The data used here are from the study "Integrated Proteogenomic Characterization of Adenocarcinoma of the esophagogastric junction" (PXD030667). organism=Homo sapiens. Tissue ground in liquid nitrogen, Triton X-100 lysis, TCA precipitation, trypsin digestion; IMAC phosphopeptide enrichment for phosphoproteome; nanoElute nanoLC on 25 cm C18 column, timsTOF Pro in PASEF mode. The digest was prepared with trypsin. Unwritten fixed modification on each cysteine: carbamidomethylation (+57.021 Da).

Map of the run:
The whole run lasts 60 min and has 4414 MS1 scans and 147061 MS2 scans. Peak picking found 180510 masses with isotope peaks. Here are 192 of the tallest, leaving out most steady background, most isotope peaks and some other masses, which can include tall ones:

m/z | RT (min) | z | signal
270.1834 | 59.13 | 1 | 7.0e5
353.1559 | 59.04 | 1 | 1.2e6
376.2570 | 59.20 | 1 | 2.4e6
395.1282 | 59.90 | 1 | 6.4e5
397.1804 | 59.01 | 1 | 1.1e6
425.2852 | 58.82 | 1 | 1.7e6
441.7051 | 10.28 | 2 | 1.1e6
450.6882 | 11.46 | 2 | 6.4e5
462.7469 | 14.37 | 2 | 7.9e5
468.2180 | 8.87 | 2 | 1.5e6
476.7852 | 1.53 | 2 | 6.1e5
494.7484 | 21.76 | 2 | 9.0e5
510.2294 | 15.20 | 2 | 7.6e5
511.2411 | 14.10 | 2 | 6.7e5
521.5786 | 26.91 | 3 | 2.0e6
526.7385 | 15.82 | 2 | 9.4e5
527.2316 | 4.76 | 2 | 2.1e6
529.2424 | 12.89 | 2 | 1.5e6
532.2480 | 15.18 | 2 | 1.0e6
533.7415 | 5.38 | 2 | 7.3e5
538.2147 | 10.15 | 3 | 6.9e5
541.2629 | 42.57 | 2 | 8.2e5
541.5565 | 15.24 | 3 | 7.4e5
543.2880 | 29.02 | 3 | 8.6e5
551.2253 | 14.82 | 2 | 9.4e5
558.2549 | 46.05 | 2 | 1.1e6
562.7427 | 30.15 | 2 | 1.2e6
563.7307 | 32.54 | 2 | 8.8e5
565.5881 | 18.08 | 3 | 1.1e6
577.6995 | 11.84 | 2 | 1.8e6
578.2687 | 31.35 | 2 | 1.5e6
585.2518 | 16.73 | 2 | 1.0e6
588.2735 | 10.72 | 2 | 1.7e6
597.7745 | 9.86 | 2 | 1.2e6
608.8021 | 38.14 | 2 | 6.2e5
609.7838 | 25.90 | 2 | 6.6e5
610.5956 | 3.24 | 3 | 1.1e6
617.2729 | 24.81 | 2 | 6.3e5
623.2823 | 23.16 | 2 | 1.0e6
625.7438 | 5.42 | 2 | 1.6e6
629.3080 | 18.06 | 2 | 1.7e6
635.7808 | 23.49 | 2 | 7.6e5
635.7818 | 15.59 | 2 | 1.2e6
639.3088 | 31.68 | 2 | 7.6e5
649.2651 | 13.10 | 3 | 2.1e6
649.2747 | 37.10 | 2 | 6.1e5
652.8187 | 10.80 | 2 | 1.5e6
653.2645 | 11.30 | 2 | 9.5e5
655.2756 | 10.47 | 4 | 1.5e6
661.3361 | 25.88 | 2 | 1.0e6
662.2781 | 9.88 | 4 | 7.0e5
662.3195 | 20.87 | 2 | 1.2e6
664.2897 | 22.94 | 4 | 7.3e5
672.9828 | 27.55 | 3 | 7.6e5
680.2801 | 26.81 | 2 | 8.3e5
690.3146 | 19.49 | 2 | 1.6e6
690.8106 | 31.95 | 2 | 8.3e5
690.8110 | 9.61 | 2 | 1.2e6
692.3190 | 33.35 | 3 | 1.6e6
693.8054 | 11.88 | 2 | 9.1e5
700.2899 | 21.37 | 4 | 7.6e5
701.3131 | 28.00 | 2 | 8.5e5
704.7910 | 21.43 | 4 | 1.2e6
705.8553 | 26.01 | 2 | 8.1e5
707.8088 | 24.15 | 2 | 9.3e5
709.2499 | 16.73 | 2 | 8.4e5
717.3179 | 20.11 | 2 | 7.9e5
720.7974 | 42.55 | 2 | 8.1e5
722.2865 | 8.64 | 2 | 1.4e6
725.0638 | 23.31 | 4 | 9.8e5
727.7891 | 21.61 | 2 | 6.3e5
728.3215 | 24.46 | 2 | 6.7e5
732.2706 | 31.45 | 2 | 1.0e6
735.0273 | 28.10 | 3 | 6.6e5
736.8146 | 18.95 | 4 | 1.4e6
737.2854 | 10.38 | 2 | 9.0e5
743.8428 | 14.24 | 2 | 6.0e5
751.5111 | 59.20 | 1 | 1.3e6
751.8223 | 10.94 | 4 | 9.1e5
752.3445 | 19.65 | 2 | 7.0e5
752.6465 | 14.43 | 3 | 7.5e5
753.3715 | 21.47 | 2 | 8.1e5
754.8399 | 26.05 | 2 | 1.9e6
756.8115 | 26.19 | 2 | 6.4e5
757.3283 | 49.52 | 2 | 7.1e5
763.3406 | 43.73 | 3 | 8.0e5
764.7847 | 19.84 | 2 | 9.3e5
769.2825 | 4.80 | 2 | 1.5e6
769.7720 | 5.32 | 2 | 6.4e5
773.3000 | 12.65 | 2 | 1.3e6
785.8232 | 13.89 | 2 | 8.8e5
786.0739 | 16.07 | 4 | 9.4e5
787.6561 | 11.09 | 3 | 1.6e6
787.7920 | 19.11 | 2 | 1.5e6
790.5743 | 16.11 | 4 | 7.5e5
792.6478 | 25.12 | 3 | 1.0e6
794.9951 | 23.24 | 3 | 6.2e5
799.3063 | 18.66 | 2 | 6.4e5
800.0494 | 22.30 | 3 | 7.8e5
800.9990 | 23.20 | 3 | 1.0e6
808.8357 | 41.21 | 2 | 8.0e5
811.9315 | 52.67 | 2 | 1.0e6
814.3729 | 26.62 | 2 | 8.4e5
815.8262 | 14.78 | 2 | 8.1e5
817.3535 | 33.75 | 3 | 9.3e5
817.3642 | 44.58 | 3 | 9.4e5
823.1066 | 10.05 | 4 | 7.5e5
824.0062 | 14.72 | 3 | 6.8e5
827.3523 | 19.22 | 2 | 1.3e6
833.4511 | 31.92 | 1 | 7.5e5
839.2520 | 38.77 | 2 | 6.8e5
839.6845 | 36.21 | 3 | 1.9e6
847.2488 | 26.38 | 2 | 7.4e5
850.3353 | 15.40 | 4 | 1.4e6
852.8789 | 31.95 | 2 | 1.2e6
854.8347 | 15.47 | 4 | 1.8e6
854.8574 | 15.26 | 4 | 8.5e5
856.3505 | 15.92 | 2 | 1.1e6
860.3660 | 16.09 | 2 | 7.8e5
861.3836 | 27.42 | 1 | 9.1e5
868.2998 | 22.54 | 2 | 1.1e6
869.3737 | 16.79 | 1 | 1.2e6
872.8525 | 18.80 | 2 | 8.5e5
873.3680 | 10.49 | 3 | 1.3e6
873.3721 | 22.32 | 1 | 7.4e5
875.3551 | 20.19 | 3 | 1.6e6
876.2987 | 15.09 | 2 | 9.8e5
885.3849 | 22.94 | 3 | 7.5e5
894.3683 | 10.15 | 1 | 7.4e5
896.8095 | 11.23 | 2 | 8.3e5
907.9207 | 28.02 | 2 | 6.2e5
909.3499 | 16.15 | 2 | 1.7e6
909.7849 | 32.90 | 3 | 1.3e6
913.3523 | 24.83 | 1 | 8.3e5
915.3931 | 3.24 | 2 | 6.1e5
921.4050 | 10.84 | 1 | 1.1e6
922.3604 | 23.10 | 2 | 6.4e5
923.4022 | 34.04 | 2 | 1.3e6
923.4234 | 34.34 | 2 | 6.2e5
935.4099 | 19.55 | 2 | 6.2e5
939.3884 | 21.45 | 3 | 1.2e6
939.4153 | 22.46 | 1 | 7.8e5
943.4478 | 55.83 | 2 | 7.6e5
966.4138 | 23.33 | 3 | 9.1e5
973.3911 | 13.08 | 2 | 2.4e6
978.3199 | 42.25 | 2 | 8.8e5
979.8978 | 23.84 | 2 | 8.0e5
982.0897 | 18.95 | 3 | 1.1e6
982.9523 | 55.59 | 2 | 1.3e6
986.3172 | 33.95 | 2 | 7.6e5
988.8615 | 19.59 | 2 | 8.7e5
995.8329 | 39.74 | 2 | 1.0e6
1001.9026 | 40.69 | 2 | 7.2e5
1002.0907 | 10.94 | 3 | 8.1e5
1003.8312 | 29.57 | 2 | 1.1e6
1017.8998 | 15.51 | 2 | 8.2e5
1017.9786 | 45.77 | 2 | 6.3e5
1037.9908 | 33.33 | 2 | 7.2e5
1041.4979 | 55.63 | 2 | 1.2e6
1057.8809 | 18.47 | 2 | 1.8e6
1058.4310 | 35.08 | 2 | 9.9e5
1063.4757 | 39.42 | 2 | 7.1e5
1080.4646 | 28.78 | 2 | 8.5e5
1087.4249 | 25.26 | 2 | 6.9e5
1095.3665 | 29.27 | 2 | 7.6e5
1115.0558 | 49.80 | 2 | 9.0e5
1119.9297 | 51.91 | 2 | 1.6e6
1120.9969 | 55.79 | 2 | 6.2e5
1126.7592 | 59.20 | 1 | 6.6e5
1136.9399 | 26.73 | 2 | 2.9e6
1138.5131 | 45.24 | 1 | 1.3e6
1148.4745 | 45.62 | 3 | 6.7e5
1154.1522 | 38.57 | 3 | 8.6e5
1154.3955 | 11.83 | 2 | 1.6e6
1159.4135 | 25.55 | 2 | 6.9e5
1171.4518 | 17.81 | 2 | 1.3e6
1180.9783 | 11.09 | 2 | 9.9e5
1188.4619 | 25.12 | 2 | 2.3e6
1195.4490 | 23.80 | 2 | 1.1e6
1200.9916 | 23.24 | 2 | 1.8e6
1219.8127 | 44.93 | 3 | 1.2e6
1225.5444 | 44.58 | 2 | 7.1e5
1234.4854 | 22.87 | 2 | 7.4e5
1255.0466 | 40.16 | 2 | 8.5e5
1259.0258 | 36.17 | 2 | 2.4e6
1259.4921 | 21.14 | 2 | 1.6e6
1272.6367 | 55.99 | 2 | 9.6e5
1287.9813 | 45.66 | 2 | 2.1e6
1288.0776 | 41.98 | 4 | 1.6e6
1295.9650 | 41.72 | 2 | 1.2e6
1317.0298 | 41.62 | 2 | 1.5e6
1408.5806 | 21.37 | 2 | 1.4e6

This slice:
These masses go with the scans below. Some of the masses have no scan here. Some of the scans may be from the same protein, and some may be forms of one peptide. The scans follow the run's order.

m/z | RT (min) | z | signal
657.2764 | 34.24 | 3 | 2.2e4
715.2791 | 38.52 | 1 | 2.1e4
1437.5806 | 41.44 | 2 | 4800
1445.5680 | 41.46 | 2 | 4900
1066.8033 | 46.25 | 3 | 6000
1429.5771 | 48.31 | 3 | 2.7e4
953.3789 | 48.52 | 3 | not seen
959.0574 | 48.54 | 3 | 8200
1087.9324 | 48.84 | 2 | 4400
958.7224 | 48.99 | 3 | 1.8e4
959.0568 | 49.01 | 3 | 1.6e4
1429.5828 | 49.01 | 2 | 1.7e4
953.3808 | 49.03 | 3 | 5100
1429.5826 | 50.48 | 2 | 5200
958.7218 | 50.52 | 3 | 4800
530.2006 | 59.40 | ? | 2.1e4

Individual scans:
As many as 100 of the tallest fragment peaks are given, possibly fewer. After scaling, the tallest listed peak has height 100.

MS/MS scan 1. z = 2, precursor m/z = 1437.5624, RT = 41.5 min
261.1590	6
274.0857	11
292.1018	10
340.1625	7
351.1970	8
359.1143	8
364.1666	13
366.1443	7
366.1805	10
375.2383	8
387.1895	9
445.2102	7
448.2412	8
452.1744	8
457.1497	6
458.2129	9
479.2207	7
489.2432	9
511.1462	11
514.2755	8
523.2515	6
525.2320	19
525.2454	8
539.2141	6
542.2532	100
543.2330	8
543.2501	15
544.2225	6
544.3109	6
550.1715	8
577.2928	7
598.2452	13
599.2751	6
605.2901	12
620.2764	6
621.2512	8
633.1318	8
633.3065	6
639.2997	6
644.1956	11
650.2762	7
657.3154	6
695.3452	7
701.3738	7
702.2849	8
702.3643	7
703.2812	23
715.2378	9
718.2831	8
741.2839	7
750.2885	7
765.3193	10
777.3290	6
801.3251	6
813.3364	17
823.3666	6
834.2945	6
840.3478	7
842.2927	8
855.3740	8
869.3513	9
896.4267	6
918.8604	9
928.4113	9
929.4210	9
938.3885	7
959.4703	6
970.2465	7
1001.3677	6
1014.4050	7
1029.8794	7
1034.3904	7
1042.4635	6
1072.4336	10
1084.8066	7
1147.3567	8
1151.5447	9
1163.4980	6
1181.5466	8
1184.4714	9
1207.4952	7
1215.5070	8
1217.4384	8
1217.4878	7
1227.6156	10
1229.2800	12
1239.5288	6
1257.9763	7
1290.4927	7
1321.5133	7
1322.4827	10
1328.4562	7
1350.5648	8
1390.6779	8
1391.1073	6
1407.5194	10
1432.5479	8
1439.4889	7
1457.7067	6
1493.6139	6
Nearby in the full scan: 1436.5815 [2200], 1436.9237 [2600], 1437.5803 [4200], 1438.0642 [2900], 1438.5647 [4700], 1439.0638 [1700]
Ranked matches:
1) DGAELGEAGGSTPNTVT(ph)MEM(ox)QCPPGNAS (20%)
2) DGAELGEAGGSTPNT(ph)VTMEM(ox)QCPPGNAS (15%)
3) DGAELGEAGGST(ph)PNTVTMEM(ox)QCPPGNAS (15%)
4) other (50%)
The doubt is over which residue is modified.
Annotation (top candidate): {"542.25": "y6", "525.23": "b6-H2O", "702.28": "y7", "543.23": "b6", "445.21": "y5", "1239.53": "b14-NH3"}

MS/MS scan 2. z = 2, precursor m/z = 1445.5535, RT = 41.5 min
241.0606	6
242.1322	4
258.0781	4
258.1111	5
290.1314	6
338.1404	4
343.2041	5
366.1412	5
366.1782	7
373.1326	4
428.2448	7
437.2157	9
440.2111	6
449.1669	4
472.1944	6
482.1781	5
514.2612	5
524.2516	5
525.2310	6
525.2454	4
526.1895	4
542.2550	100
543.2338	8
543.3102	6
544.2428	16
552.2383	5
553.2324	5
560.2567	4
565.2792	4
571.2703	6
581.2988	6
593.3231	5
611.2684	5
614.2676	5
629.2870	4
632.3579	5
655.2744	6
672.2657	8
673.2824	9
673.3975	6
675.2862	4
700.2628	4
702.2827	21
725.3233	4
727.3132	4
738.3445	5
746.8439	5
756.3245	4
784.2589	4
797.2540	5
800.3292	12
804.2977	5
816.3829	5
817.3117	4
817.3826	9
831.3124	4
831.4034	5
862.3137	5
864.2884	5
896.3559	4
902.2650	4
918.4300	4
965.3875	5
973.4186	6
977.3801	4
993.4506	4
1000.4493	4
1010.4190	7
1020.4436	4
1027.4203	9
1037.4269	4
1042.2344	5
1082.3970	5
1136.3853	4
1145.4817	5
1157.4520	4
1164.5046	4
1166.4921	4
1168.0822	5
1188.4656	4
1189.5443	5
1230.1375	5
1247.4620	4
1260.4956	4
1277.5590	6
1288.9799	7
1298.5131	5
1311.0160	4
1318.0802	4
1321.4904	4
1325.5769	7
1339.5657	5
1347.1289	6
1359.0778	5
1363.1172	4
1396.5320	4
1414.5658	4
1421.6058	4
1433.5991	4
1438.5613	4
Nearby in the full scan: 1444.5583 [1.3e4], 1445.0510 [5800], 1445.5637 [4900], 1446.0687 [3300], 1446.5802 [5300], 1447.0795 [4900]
Ranked matches:
1) DGAELGEAGGSTPNT(ph)VTM(ox)EM(ox)QCPPGNAS (30%)
2) DGAELGEAGGSTPNTVT(ph)M(ox)EM(ox)QCPPGNAS (30%)
3) DGAELGEAGGST(ph)PNTVTM(ox)EM(ox)QCPPGNAS (25%)
4) other (15%)
The doubt is over which residue is modified.
Annotation (top candidate): {"542.26": "y6", "702.28": "y7", "800.33": "b9", "1027.42": "b12-H2O", "672.27": "b7", "543.23": "b6", "525.23": "b6-H2O", "524.25": "y6-H2O", "1339.57": "b15-H3PO4", "373.13": "b4", "725.32": "b8-H2O", "977.38": "y9"}

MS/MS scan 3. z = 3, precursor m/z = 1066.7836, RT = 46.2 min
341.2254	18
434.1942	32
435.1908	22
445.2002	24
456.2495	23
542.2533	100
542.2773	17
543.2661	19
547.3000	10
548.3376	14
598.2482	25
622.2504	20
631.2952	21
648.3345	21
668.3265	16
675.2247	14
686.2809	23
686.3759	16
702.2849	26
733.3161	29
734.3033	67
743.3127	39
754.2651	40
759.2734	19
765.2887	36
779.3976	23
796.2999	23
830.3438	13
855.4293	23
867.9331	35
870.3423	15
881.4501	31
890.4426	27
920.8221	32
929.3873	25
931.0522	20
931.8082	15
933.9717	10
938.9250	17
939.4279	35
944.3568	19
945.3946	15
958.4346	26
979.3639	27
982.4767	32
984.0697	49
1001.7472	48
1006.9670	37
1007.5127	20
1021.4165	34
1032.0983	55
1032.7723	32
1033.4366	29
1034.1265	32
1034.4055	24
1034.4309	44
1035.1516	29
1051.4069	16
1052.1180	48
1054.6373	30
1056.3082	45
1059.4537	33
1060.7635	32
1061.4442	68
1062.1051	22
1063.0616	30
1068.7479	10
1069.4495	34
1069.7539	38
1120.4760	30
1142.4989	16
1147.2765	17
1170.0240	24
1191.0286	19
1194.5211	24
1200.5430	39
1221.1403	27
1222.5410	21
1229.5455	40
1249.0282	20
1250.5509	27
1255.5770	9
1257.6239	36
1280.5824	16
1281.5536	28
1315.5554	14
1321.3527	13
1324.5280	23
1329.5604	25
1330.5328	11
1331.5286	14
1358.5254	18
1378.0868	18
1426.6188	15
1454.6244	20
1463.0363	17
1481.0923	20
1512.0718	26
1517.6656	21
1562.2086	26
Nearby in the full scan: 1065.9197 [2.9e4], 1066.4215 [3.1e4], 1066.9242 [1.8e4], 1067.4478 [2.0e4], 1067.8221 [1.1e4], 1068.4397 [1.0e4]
Ranked matches:
1) ALRDGAELGEAGGST(ph)PNTVTMEMQCPPGNAS (50%)
2) ALRDGAELGEAGGS(ph)TPNTVTMEMQCPPGNAS (35%)
3) other (15%)
The doubt is over which residue is modified.
Annotation (top candidate): {"542.25": "y6", "939.43": "b19^2+i", "1034.13": "parent-H3PO4^3", "733.32": "b15^2", "702.28": "y7", "445.20": "y5", "456.25": "b4", "1454.62": "b28^2", "1249.03": "b24^2", "944.36": "y9-NH3", "341.23": "b3", "542.28": "b11^2", "938.93": "b19^2", "830.34": "y8"}

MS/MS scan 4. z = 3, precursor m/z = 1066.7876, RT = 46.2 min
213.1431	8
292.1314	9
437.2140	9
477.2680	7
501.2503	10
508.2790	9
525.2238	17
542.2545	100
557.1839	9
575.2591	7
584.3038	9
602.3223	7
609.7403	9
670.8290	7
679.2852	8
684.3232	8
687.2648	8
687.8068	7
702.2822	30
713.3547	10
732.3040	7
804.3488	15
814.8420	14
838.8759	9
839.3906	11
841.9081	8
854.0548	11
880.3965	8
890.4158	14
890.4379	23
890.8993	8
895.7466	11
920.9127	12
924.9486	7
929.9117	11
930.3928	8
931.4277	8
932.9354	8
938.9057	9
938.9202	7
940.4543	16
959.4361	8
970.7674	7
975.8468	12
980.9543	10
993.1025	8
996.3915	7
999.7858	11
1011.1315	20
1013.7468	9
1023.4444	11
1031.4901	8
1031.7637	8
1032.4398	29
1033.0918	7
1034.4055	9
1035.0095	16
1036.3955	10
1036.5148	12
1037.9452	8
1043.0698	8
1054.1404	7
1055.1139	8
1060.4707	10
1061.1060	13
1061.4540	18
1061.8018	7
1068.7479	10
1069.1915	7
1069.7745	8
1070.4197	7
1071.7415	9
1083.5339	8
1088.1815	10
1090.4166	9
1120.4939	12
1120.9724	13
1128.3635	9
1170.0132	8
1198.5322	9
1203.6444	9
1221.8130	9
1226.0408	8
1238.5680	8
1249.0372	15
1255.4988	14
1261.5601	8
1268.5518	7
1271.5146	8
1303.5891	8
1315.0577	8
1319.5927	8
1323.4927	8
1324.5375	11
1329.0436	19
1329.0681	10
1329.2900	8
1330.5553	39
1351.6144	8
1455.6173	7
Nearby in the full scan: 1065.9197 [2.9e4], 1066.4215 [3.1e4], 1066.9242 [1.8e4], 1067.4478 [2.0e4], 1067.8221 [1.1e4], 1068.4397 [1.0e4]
Ranked matches:
1) ALRDGAELGEAGGST(ph)PNTVTMEMQCPPGNAS (55%)
2) ALRDGAELGEAGGS(ph)TPNTVTMEMQCPPGNAS (30%)
3) other (15%)
The doubt is over which residue is modified.
Annotation (top candidate): {"542.25": "y6", "702.28": "y7", "1329.04": "b25^2", "525.22": "y6-NH3", "940.45": "b20-H3PO4^2", "1249.04": "b24^2", "1061.11": "parent-NH3^3", "929.91": "b19-H2O^2", "713.35": "b7", "1090.42": "y10", "838.88": "b17^2", "437.21": "internal-PPGNA", "584.30": "b6", "930.39": "b19-NH3^2", "684.32": "b15-H3PO4^2", "1083.53": "b11", "938.92": "b19^2"}

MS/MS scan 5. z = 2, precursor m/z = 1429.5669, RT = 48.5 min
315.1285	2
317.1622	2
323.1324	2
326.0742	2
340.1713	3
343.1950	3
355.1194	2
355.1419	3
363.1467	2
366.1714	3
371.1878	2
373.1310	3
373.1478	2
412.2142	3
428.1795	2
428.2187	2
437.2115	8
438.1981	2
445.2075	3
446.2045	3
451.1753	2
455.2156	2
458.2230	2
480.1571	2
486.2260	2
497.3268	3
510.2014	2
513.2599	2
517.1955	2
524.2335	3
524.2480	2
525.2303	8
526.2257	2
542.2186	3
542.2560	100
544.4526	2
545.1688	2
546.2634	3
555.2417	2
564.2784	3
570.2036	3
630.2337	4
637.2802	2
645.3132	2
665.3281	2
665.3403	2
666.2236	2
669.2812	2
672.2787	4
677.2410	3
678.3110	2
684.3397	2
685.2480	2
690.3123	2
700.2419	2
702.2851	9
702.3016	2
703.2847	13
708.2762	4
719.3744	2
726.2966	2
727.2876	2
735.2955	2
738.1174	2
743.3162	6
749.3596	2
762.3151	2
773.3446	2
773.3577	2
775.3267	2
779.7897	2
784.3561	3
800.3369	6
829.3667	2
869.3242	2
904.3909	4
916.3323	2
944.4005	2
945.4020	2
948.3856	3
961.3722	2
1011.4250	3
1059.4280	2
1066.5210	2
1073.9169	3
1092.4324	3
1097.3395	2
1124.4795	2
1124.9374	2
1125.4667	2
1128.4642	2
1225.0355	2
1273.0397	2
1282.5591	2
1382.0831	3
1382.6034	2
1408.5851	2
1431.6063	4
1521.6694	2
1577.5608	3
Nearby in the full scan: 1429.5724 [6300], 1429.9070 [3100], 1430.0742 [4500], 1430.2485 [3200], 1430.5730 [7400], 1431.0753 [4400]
Ranked matches:
1) DGAELGEAGGSTPNTVT(ph)MEMQCPPGNAS (35%)
2) DGAELGEAGGST(ph)PNTVTMEMQCPPGNAS (25%)
3) DGAELGEAGGSTPNT(ph)VTMEMQCPPGNAS (25%)
The doubt is over which residue is modified.
Annotation (top candidate): {"542.26": "y6", "702.29": "y7", "437.21": "internal-PPGNA", "525.23": "b6-H2O", "800.34": "b9", "743.32": "b8", "672.28": "b7", "373.13": "b4", "445.21": "y5", "355.14": "internal-CPP", "412.21": "internal-PNTV", "428.18": "y5-NH3", "1124.48": "b13-H2O", "524.25": "y6-H2O", "371.19": "internal-GAEL", "458.22": "a5", "961.37": "y9", "685.25": "y7-NH3", "315.13": "internal-GEAG", "486.23": "b5", "945.40": "b11+i", "355.12": "b4-H2O", "944.40": "b11"}

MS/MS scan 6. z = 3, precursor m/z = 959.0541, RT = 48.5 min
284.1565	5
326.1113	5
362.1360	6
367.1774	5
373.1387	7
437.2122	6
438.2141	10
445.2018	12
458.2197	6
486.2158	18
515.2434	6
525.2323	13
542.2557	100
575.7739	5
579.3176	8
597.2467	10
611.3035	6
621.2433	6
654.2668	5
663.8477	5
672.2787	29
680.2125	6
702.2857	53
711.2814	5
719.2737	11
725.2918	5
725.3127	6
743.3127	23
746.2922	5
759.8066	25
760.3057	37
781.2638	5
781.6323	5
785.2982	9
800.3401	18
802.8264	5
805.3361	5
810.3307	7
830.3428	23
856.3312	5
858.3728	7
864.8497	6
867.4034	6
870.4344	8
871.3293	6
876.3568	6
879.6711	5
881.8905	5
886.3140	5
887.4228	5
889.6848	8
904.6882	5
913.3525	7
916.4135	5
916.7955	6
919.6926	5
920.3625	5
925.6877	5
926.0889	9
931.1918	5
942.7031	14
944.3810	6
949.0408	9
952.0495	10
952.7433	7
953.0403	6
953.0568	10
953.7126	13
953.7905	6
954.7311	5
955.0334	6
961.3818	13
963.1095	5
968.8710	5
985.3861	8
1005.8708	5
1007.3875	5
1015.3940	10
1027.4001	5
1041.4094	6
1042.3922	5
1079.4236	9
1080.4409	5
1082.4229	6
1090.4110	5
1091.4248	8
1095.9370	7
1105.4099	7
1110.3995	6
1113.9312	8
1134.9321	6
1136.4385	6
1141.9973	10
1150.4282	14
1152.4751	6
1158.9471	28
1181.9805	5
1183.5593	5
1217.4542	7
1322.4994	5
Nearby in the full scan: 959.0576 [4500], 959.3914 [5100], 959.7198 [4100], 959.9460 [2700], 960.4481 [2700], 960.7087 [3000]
Ranked matches:
1) DGAELGEAGGST(ph)PNTVTM(ox)EMQCPPGNAS at M+1 (60%)
2) DGAELGEAGGSTPNT(ph)VTM(ox)EMQCPPGNAS at M+1 (15%)
3) DGAELGEAGGSTPNTVT(ph)M(ox)EMQCPPGNAS at M+1 (5%)
4) other (20%)
The doubt is over which residue is modified.
Annotation (top candidate): {"542.26": "y6", "702.29": "y7", "672.28": "b7", "830.34": "y8", "743.31": "b8", "800.34": "b9", "486.22": "b5", "525.23": "b6-H2O", "961.38": "y9", "445.20": "y5", "373.14": "b4", "944.38": "b11", "437.21": "internal-PPGNA", "953.04": "parent-NH3^3", "725.31": "b8-H2O", "458.22": "a5", "920.36": "y27^3", "654.27": "b7-H2O", "1090.41": "y10"}

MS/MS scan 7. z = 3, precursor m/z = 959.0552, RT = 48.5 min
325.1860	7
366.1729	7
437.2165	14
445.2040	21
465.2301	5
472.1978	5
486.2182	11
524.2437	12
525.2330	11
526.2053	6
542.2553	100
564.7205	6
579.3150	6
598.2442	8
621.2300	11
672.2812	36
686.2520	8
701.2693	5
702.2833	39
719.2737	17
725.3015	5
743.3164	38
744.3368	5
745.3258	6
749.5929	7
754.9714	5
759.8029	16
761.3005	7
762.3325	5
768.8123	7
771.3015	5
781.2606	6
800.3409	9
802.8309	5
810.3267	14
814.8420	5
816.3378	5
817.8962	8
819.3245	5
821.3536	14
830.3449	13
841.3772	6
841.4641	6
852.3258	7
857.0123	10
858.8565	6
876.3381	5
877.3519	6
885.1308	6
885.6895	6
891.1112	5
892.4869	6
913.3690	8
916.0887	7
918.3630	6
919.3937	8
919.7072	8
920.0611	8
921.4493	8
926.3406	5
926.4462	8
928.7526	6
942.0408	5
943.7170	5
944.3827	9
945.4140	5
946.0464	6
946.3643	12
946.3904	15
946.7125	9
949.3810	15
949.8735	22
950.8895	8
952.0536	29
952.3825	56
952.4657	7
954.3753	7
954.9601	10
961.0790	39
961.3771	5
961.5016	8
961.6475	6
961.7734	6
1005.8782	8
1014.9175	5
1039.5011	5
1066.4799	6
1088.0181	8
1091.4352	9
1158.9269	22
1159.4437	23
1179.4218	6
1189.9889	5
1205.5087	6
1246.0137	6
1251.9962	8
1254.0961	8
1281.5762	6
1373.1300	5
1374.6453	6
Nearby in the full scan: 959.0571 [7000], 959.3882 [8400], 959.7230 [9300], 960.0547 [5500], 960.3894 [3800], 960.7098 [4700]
Ranked matches:
1) DGAELGEAGGST(ph)PNTVTMEM(ox)QCPPGNAS at M+1 (55%)
2) DGAELGEAGGST(ph)PNTVTM(ox)EMQCPPGNAS at M+1 (20%)
3) DGAELGEAGGSTPNT(ph)VTMEM(ox)QCPPGNAS at M+1 (10%)
4) DGAELGEAGGS(ph)TPNTVTMEM(ox)QCPPGNAS at M+1 (5%)
The doubt is over which residue is modified.
Annotation (top candidate): {"542.26": "y6", "702.28": "y7", "743.32": "b8", "672.28": "b7", "445.20": "y5", "437.22": "internal-PPGNA", "830.34": "y8", "524.24": "y6-H2O", "525.23": "b6-H2O", "486.22": "b5", "800.34": "b9", "366.17": "internal-PPGN", "725.30": "b8-H2O"}

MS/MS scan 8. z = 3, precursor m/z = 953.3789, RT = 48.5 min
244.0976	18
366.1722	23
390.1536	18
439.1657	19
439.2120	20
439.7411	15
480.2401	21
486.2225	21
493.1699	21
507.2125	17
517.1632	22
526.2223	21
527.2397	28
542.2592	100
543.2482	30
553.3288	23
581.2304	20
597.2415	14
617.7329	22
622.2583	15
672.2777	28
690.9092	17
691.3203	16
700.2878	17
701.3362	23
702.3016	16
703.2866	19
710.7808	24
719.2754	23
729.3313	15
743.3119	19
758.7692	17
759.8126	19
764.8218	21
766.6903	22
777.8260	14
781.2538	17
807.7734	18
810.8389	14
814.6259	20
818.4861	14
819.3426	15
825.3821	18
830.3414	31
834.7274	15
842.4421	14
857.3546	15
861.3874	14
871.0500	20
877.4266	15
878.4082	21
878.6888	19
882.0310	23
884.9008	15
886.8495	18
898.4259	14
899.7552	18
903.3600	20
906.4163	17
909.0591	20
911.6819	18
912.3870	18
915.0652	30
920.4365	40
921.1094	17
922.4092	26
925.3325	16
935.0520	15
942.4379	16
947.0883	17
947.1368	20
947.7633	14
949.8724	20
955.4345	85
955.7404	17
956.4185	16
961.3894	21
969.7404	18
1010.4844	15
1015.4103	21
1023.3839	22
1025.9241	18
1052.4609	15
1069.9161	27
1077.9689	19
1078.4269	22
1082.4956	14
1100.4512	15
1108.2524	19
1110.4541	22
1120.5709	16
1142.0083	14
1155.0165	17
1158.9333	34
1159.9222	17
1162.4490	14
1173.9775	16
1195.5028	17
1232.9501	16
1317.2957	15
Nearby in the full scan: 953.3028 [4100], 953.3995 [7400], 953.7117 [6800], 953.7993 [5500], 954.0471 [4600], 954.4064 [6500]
Ranked matches:
1) DGAELGEAGGST(ph)PNTVTMEMQCPPGNAS (55%)
2) DGAELGEAGGS(ph)TPNTVTMEMQCPPGNAS (15%)
3) DGAELGEAGGSTPNT(ph)VTMEMQCPPGNAS (10%)
4) DGAELGEAGGSTPNTVT(ph)MEMQCPPGNAS (10%)
The doubt is over which residue is modified.
Annotation (top candidate): {"542.26": "y6", "830.34": "y8", "543.25": "b6", "672.28": "b7", "961.39": "y9", "486.22": "b5", "743.31": "b8", "244.10": "b3", "857.35": "b10"}

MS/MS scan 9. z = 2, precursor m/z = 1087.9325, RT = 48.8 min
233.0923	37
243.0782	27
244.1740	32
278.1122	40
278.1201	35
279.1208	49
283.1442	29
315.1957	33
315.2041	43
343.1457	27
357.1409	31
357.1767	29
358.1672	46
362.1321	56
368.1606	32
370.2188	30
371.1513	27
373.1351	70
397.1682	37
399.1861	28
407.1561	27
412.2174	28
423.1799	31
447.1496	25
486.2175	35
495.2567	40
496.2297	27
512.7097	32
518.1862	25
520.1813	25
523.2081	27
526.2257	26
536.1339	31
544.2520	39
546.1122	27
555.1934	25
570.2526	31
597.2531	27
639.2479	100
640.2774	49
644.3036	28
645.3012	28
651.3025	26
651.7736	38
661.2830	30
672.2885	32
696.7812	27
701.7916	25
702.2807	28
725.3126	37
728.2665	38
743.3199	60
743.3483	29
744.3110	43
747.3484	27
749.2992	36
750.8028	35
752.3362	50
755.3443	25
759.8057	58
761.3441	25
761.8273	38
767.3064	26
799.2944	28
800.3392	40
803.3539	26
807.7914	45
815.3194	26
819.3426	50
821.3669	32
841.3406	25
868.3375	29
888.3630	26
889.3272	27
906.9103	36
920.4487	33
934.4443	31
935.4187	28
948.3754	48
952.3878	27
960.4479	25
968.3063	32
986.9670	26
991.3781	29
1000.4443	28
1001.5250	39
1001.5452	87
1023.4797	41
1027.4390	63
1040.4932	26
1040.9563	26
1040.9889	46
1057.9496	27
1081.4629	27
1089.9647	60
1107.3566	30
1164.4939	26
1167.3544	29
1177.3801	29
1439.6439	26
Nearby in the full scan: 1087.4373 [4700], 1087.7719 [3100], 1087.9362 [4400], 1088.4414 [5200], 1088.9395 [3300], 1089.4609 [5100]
Ranked matches:
1) DGAELGEAGGS(ph)TPNTVTMEMQ (50%)
2) DGAELGEAGGST(ph)PNTVTMEMQ (35%)
3) other (15%)
The doubt is over which residue is modified.
Annotation (top candidate): {"639.25": "y5", "373.14": "b4", "1027.44": "b12-H3PO4", "743.32": "b8", "800.34": "b9", "725.31": "b8-H2O", "278.12": "y2", "486.22": "b5", "672.29": "b7", "821.37": "y7-H2O", "407.16": "y3", "520.18": "y4-H2O"}

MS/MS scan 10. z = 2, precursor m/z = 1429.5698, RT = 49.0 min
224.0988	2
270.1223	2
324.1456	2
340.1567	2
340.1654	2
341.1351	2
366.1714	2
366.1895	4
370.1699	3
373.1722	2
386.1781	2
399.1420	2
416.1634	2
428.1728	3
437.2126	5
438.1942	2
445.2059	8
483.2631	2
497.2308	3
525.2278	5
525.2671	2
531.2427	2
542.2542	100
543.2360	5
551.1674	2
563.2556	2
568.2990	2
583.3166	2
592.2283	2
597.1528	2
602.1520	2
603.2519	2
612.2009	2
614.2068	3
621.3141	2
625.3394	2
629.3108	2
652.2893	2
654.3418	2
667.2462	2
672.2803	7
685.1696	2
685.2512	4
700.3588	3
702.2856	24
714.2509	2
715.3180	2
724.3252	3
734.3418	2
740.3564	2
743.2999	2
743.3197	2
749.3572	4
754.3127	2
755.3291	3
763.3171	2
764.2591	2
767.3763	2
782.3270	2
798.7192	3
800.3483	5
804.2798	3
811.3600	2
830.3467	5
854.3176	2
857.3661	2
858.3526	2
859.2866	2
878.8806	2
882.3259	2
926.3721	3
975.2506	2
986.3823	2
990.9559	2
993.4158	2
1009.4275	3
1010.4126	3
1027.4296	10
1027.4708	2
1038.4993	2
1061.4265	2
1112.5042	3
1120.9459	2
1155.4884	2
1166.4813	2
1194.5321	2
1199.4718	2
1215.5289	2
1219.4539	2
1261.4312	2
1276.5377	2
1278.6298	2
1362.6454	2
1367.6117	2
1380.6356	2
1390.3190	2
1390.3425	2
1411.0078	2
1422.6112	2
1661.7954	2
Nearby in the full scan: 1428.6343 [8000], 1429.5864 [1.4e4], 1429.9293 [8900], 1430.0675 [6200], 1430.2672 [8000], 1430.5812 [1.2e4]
Ranked matches:
1) DGAELGEAGGSTPNTVT(ph)MEMQCPPGNAS (35%)
2) DGAELGEAGGSTPNT(ph)VTMEMQCPPGNAS (25%)
3) DGAELGEAGGST(ph)PNTVTMEMQCPPGNAS (20%)
4) DGAELGEAGGS(ph)TPNTVTMEMQCPPGNAS (5%)
The doubt is over which residue is modified.
Annotation (top candidate): {"542.25": "y6", "702.29": "y7", "1027.43": "b12-H2O", "445.21": "y5", "672.28": "b7", "437.21": "internal-PPGNA", "525.23": "b6-H2O", "800.35": "b9", "830.35": "y8", "543.24": "b6", "685.25": "y7-NH3", "428.17": "y5-NH3", "926.37": "b11-H2O", "782.33": "b9-H2O", "857.37": "b10", "743.32": "b8"}

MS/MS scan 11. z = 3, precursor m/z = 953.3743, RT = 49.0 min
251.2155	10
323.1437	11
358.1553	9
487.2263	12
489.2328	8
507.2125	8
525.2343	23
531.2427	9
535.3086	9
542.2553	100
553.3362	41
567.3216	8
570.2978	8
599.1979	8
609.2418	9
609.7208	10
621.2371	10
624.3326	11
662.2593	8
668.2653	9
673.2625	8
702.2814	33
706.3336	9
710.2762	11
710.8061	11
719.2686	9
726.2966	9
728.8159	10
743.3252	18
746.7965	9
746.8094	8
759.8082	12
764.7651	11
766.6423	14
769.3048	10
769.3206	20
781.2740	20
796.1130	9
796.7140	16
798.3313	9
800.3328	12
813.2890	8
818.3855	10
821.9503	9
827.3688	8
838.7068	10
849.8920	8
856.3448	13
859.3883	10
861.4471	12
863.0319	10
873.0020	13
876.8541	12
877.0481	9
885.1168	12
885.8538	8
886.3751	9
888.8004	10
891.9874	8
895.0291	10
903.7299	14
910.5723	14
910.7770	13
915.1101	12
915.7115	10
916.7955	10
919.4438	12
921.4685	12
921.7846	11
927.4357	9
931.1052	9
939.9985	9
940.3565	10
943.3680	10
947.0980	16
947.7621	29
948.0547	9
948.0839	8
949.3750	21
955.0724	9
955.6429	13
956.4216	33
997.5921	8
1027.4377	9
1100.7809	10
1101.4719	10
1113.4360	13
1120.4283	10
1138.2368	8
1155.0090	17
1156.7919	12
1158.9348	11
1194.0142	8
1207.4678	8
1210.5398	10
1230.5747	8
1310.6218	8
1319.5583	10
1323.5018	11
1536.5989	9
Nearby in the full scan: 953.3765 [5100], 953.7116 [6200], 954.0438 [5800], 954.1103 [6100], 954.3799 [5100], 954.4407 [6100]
Ranked matches:
1) DGAELGEAGGST(ph)PNTVTMEMQCPPGNAS (40%)
2) DGAELGEAGGS(ph)TPNTVTMEMQCPPGNAS (15%)
3) other (45%)
The doubt is over which residue is modified.
Annotation (top candidate): {"542.26": "y6", "702.28": "y7", "525.23": "b6-H2O", "743.33": "b8", "800.33": "b9", "943.37": "y9-H2O", "1536.60": "b16", "1027.44": "b12-H3PO4"}

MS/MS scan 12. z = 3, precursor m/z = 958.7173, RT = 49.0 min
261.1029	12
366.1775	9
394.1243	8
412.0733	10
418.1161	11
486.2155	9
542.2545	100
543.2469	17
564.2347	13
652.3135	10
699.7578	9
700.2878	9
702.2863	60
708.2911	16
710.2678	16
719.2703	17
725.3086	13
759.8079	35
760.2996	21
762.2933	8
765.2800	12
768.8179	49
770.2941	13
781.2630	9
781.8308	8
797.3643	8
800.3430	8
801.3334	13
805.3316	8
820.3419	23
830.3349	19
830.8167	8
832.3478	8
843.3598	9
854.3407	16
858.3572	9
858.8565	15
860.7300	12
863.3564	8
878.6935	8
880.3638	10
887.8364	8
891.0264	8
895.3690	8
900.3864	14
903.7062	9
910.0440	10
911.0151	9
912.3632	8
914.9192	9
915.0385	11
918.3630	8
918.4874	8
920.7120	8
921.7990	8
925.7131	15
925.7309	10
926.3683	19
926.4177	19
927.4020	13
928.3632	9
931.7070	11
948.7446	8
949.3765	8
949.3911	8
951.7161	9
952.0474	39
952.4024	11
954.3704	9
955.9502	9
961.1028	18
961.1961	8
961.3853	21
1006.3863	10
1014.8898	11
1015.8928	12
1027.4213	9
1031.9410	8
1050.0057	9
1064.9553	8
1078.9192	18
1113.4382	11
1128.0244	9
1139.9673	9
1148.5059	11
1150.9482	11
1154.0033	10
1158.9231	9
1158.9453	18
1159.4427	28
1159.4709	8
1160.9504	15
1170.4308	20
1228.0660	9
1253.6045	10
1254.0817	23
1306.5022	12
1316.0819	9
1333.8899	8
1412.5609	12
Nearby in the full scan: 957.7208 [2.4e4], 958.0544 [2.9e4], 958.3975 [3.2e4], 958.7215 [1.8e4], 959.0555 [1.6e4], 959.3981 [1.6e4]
Ranked matches:
1) DGAELGEAGGST(ph)PNTVTMEM(ox)QCPPGNAS (40%)
2) DGAELGEAGGS(ph)TPNTVTMEM(ox)QCPPGNAS (25%)
3) DGAELGEAGGS(ph)TPNTVTM(ox)EMQCPPGNAS (15%)
4) DGAELGEAGGSTPNT(ph)VTMEM(ox)QCPPGNAS (5%)
5) other (15%)
The doubt is over which residue is modified.
Annotation (top candidate): {"542.25": "y6", "702.29": "y7", "830.33": "y8", "926.37": "b11-H2O", "543.25": "b6", "725.31": "b8-H2O", "486.22": "b5", "1027.42": "b12-H3PO4", "800.34": "b9"}

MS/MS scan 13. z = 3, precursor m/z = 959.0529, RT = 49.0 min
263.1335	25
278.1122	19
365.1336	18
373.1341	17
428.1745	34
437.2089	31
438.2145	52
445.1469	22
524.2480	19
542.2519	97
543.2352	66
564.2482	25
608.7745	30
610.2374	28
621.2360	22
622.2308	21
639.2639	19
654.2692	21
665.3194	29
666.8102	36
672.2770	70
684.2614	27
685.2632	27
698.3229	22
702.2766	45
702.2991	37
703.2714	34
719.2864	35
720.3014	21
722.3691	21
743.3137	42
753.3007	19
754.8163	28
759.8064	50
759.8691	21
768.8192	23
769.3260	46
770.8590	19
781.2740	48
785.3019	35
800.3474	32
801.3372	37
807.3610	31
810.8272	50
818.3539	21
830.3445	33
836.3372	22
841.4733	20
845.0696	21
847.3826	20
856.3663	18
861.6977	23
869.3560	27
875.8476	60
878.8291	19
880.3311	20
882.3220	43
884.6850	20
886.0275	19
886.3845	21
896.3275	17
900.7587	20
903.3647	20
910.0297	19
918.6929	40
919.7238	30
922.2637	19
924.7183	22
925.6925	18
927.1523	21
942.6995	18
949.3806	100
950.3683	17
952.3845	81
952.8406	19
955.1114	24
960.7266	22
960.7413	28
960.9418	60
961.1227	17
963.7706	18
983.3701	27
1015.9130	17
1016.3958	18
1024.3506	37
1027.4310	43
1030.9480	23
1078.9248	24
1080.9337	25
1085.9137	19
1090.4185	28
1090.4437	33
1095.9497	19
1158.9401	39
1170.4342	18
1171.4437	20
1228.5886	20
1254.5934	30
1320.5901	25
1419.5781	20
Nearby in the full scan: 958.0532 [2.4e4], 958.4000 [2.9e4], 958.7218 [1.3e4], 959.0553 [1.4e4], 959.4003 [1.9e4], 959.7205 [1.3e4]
Ranked matches:
1) DGAELGEAGGS(ph)TPNTVTM(ox)EMQCPPGNAS at M+1 (70%)
2) DGAELGEAGGS(ph)TPNTVTMEM(ox)QCPPGNAS at M+1 (15%)
3) other (15%)
The doubt is over which residue is modified.
Annotation (top candidate): {"542.25": "y6", "672.28": "b7", "543.24": "b6", "702.28": "y7", "1027.43": "b12-H3PO4", "743.31": "b8", "1024.35": "b11", "428.17": "y5-NH3", "830.34": "y8", "437.21": "internal-PPGNA", "1090.42": "y10", "654.27": "b7-H2O", "373.13": "b4"}

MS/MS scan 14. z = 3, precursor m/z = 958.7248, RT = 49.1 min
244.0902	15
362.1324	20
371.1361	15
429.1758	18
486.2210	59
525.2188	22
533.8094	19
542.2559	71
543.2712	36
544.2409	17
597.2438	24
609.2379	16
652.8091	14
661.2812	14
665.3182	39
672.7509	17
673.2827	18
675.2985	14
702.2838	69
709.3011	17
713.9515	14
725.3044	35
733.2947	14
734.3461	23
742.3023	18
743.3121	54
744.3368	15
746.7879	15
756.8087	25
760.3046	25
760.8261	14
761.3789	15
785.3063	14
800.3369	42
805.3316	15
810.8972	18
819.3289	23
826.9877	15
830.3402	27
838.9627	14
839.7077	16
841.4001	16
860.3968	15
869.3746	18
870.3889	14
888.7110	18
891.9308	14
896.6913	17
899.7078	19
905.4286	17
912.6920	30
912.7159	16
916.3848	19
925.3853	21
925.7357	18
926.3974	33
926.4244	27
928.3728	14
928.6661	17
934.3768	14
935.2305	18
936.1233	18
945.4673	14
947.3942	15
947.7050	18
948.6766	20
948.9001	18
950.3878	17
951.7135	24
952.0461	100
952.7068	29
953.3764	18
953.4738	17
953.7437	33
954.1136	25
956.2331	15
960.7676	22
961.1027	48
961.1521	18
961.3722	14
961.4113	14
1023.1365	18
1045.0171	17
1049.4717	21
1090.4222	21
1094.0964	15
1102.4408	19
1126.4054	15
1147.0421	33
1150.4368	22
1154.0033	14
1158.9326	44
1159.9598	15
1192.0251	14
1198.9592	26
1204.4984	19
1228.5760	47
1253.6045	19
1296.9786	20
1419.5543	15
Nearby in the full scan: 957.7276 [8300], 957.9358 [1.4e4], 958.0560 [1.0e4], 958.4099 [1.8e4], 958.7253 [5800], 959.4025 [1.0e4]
Ranked matches:
1) DGAELGEAGGST(ph)PNTVTM(ox)EMQCPPGNAS (60%)
2) DGAELGEAGGS(ph)TPNTVTM(ox)EMQCPPGNAS (10%)
3) DGAELGEAGGSTPNT(ph)VTM(ox)EMQCPPGNAS (10%)
4) other (20%)
The doubt is over which residue is modified.
Annotation (top candidate): {"542.26": "y6", "702.28": "y7", "486.22": "b5", "743.31": "b8", "800.34": "b9", "725.30": "b8-H2O", "926.40": "b11-H2O", "952.71": "parent-H2O^3", "830.34": "y8", "525.22": "b6-H2O", "1090.42": "y10", "1419.55": "b15-H2O", "244.09": "b3", "961.37": "y9"}

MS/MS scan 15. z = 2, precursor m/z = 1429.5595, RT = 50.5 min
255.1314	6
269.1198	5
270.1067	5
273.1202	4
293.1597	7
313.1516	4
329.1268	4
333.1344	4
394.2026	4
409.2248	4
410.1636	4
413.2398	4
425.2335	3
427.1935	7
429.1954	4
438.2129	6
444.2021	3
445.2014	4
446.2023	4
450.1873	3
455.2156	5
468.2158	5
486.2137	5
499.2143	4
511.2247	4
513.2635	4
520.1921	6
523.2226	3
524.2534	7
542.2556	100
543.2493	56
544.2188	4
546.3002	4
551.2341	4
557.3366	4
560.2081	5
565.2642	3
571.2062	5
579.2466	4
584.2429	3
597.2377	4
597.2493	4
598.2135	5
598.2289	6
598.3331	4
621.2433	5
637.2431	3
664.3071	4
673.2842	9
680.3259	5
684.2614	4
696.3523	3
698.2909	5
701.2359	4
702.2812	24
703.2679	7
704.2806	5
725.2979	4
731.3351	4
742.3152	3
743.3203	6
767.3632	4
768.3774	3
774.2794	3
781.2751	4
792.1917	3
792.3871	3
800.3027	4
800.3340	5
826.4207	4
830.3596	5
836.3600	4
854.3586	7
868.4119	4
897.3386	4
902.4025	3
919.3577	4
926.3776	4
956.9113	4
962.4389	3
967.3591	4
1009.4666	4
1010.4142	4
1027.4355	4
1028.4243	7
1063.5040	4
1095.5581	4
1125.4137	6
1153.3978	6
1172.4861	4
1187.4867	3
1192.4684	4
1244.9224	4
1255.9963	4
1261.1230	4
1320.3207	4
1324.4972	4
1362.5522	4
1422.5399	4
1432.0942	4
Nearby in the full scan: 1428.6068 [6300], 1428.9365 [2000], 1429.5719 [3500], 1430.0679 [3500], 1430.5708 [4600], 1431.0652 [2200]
Ranked matches:
1) DGAELGEAGGST(ph)PNTVTMEMQCPPGNAS (35%)
2) DGAELGEAGGSTPNTVT(ph)MEMQCPPGNAS (20%)
3) DGAELGEAGGS(ph)TPNTVTMEMQCPPGNAS (20%)
4) DGAELGEAGGSTPNT(ph)VTMEMQCPPGNAS (15%)
The doubt is over which residue is modified.
Annotation (top candidate): {"542.26": "y6", "543.25": "b6", "702.28": "y7", "524.25": "y6-H2O", "427.19": "y5-H2O", "1125.41": "b12", "743.32": "b8", "520.19": "internal-MEMQ", "800.33": "b9", "468.22": "b5-H2O", "830.36": "y8", "486.21": "b5", "926.38": "b11-H2O", "273.12": "y3-H2O", "513.26": "internal-PNTVT", "725.30": "b8-H2O", "429.20": "internal-ELGE", "313.15": "internal-PNT", "445.20": "y5", "1027.44": "b12-H3PO4"}

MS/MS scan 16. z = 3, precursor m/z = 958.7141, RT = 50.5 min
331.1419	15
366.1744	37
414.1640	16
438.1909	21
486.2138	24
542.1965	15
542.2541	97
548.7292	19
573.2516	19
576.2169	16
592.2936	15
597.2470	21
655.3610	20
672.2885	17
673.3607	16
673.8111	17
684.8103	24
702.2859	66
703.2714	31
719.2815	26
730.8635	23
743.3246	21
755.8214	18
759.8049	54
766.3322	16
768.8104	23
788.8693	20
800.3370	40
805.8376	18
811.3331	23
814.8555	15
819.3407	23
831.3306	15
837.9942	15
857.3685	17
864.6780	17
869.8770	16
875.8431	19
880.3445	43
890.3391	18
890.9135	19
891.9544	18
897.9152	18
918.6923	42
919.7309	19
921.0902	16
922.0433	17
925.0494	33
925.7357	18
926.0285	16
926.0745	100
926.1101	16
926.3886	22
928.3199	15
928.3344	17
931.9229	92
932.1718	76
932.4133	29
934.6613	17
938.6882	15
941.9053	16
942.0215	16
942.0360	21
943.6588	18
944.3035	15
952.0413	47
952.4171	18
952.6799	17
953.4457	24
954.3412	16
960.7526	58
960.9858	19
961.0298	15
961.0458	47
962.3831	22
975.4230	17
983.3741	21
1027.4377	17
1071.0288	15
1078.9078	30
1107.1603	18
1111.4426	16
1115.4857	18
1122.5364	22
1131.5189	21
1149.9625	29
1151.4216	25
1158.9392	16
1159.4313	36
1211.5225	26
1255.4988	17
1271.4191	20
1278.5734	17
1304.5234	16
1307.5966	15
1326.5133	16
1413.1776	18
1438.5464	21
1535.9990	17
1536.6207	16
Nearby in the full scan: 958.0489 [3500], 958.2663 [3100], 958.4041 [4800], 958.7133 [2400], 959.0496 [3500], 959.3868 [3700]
Ranked matches:
1) DGAELGEAGGST(ph)PNTVTM(ox)EMQCPPGNAS (35%)
2) DGAELGEAGGS(ph)TPNTVTMEM(ox)QCPPGNAS (30%)
3) DGAELGEAGGS(ph)TPNTVTM(ox)EMQCPPGNAS (20%)
4) other (15%)
The doubt is over which residue is modified.
Annotation (top candidate): {"542.25": "y6", "702.29": "y7", "800.34": "b9", "486.21": "b5", "926.39": "b11-H2O", "743.32": "b8", "672.29": "b7", "857.37": "b10", "1027.44": "b12-H3PO4", "1536.62": "b16"}

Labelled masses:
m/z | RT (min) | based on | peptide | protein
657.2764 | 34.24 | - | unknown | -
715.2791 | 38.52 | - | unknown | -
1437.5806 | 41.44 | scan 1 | DGAELGEAGGSTPNTVT(ph)MEM(ox)QCPPGNAS (only a guess) | MRGPRF, if the peptide is right
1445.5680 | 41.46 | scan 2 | DGAELGEAGGSTPNT(ph)VTM(ox)EM(ox)QCPPGNAS (site uncertain) | MRGPRF
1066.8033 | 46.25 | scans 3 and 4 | ALRDGAELGEAGGST(ph)PNTVTMEMQCPPGNAS (site uncertain) | MRGPRF
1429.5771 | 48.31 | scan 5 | DGAELGEAGGSTPNTVT(ph)MEMQCPPGNAS (site uncertain) | MRGPRF
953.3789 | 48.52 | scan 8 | DGAELGEAGGST(ph)PNTVTMEMQCPPGNAS (site uncertain) | MRGPRF
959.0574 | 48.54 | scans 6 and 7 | DGAELGEAGGST(ph)PNTVTM(ox)EMQCPPGNAS at M+1 (uncertain) | MRGPRF, if the peptide is right
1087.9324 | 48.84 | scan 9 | DGAELGEAGGS(ph)TPNTVTMEMQ (site uncertain) | MRGPRF
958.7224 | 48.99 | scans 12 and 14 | DGAELGEAGGST(ph)PNTVTM(ox)EMQCPPGNAS (site uncertain) | MRGPRF
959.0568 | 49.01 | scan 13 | DGAELGEAGGS(ph)TPNTVTM(ox)EMQCPPGNAS at M+1 (site uncertain) | MRGPRF
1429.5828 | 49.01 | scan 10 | DGAELGEAGGSTPNTVT(ph)MEMQCPPGNAS (site uncertain) | MRGPRF
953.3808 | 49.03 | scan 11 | DGAELGEAGGST(ph)PNTVTMEMQCPPGNAS (only a guess) | MRGPRF, if the peptide is right
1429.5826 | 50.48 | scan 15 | DGAELGEAGGST(ph)PNTVTMEMQCPPGNAS (site uncertain) | MRGPRF
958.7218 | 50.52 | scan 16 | DGAELGEAGGST(ph)PNTVTM(ox)EMQCPPGNAS (site uncertain) | MRGPRF
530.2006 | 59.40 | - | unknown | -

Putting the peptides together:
- Scans 2, 3, 4, 5, 7, 8, 9, 10, 12, 13, 14, 15 and 16: 3 peptides of Mas-related G-protein coupled receptor member F (MRGPRF, Q96AM1). These scans cover residues 313-343 of its 343 residues. Scans 1, 6 and 11 may belong here too.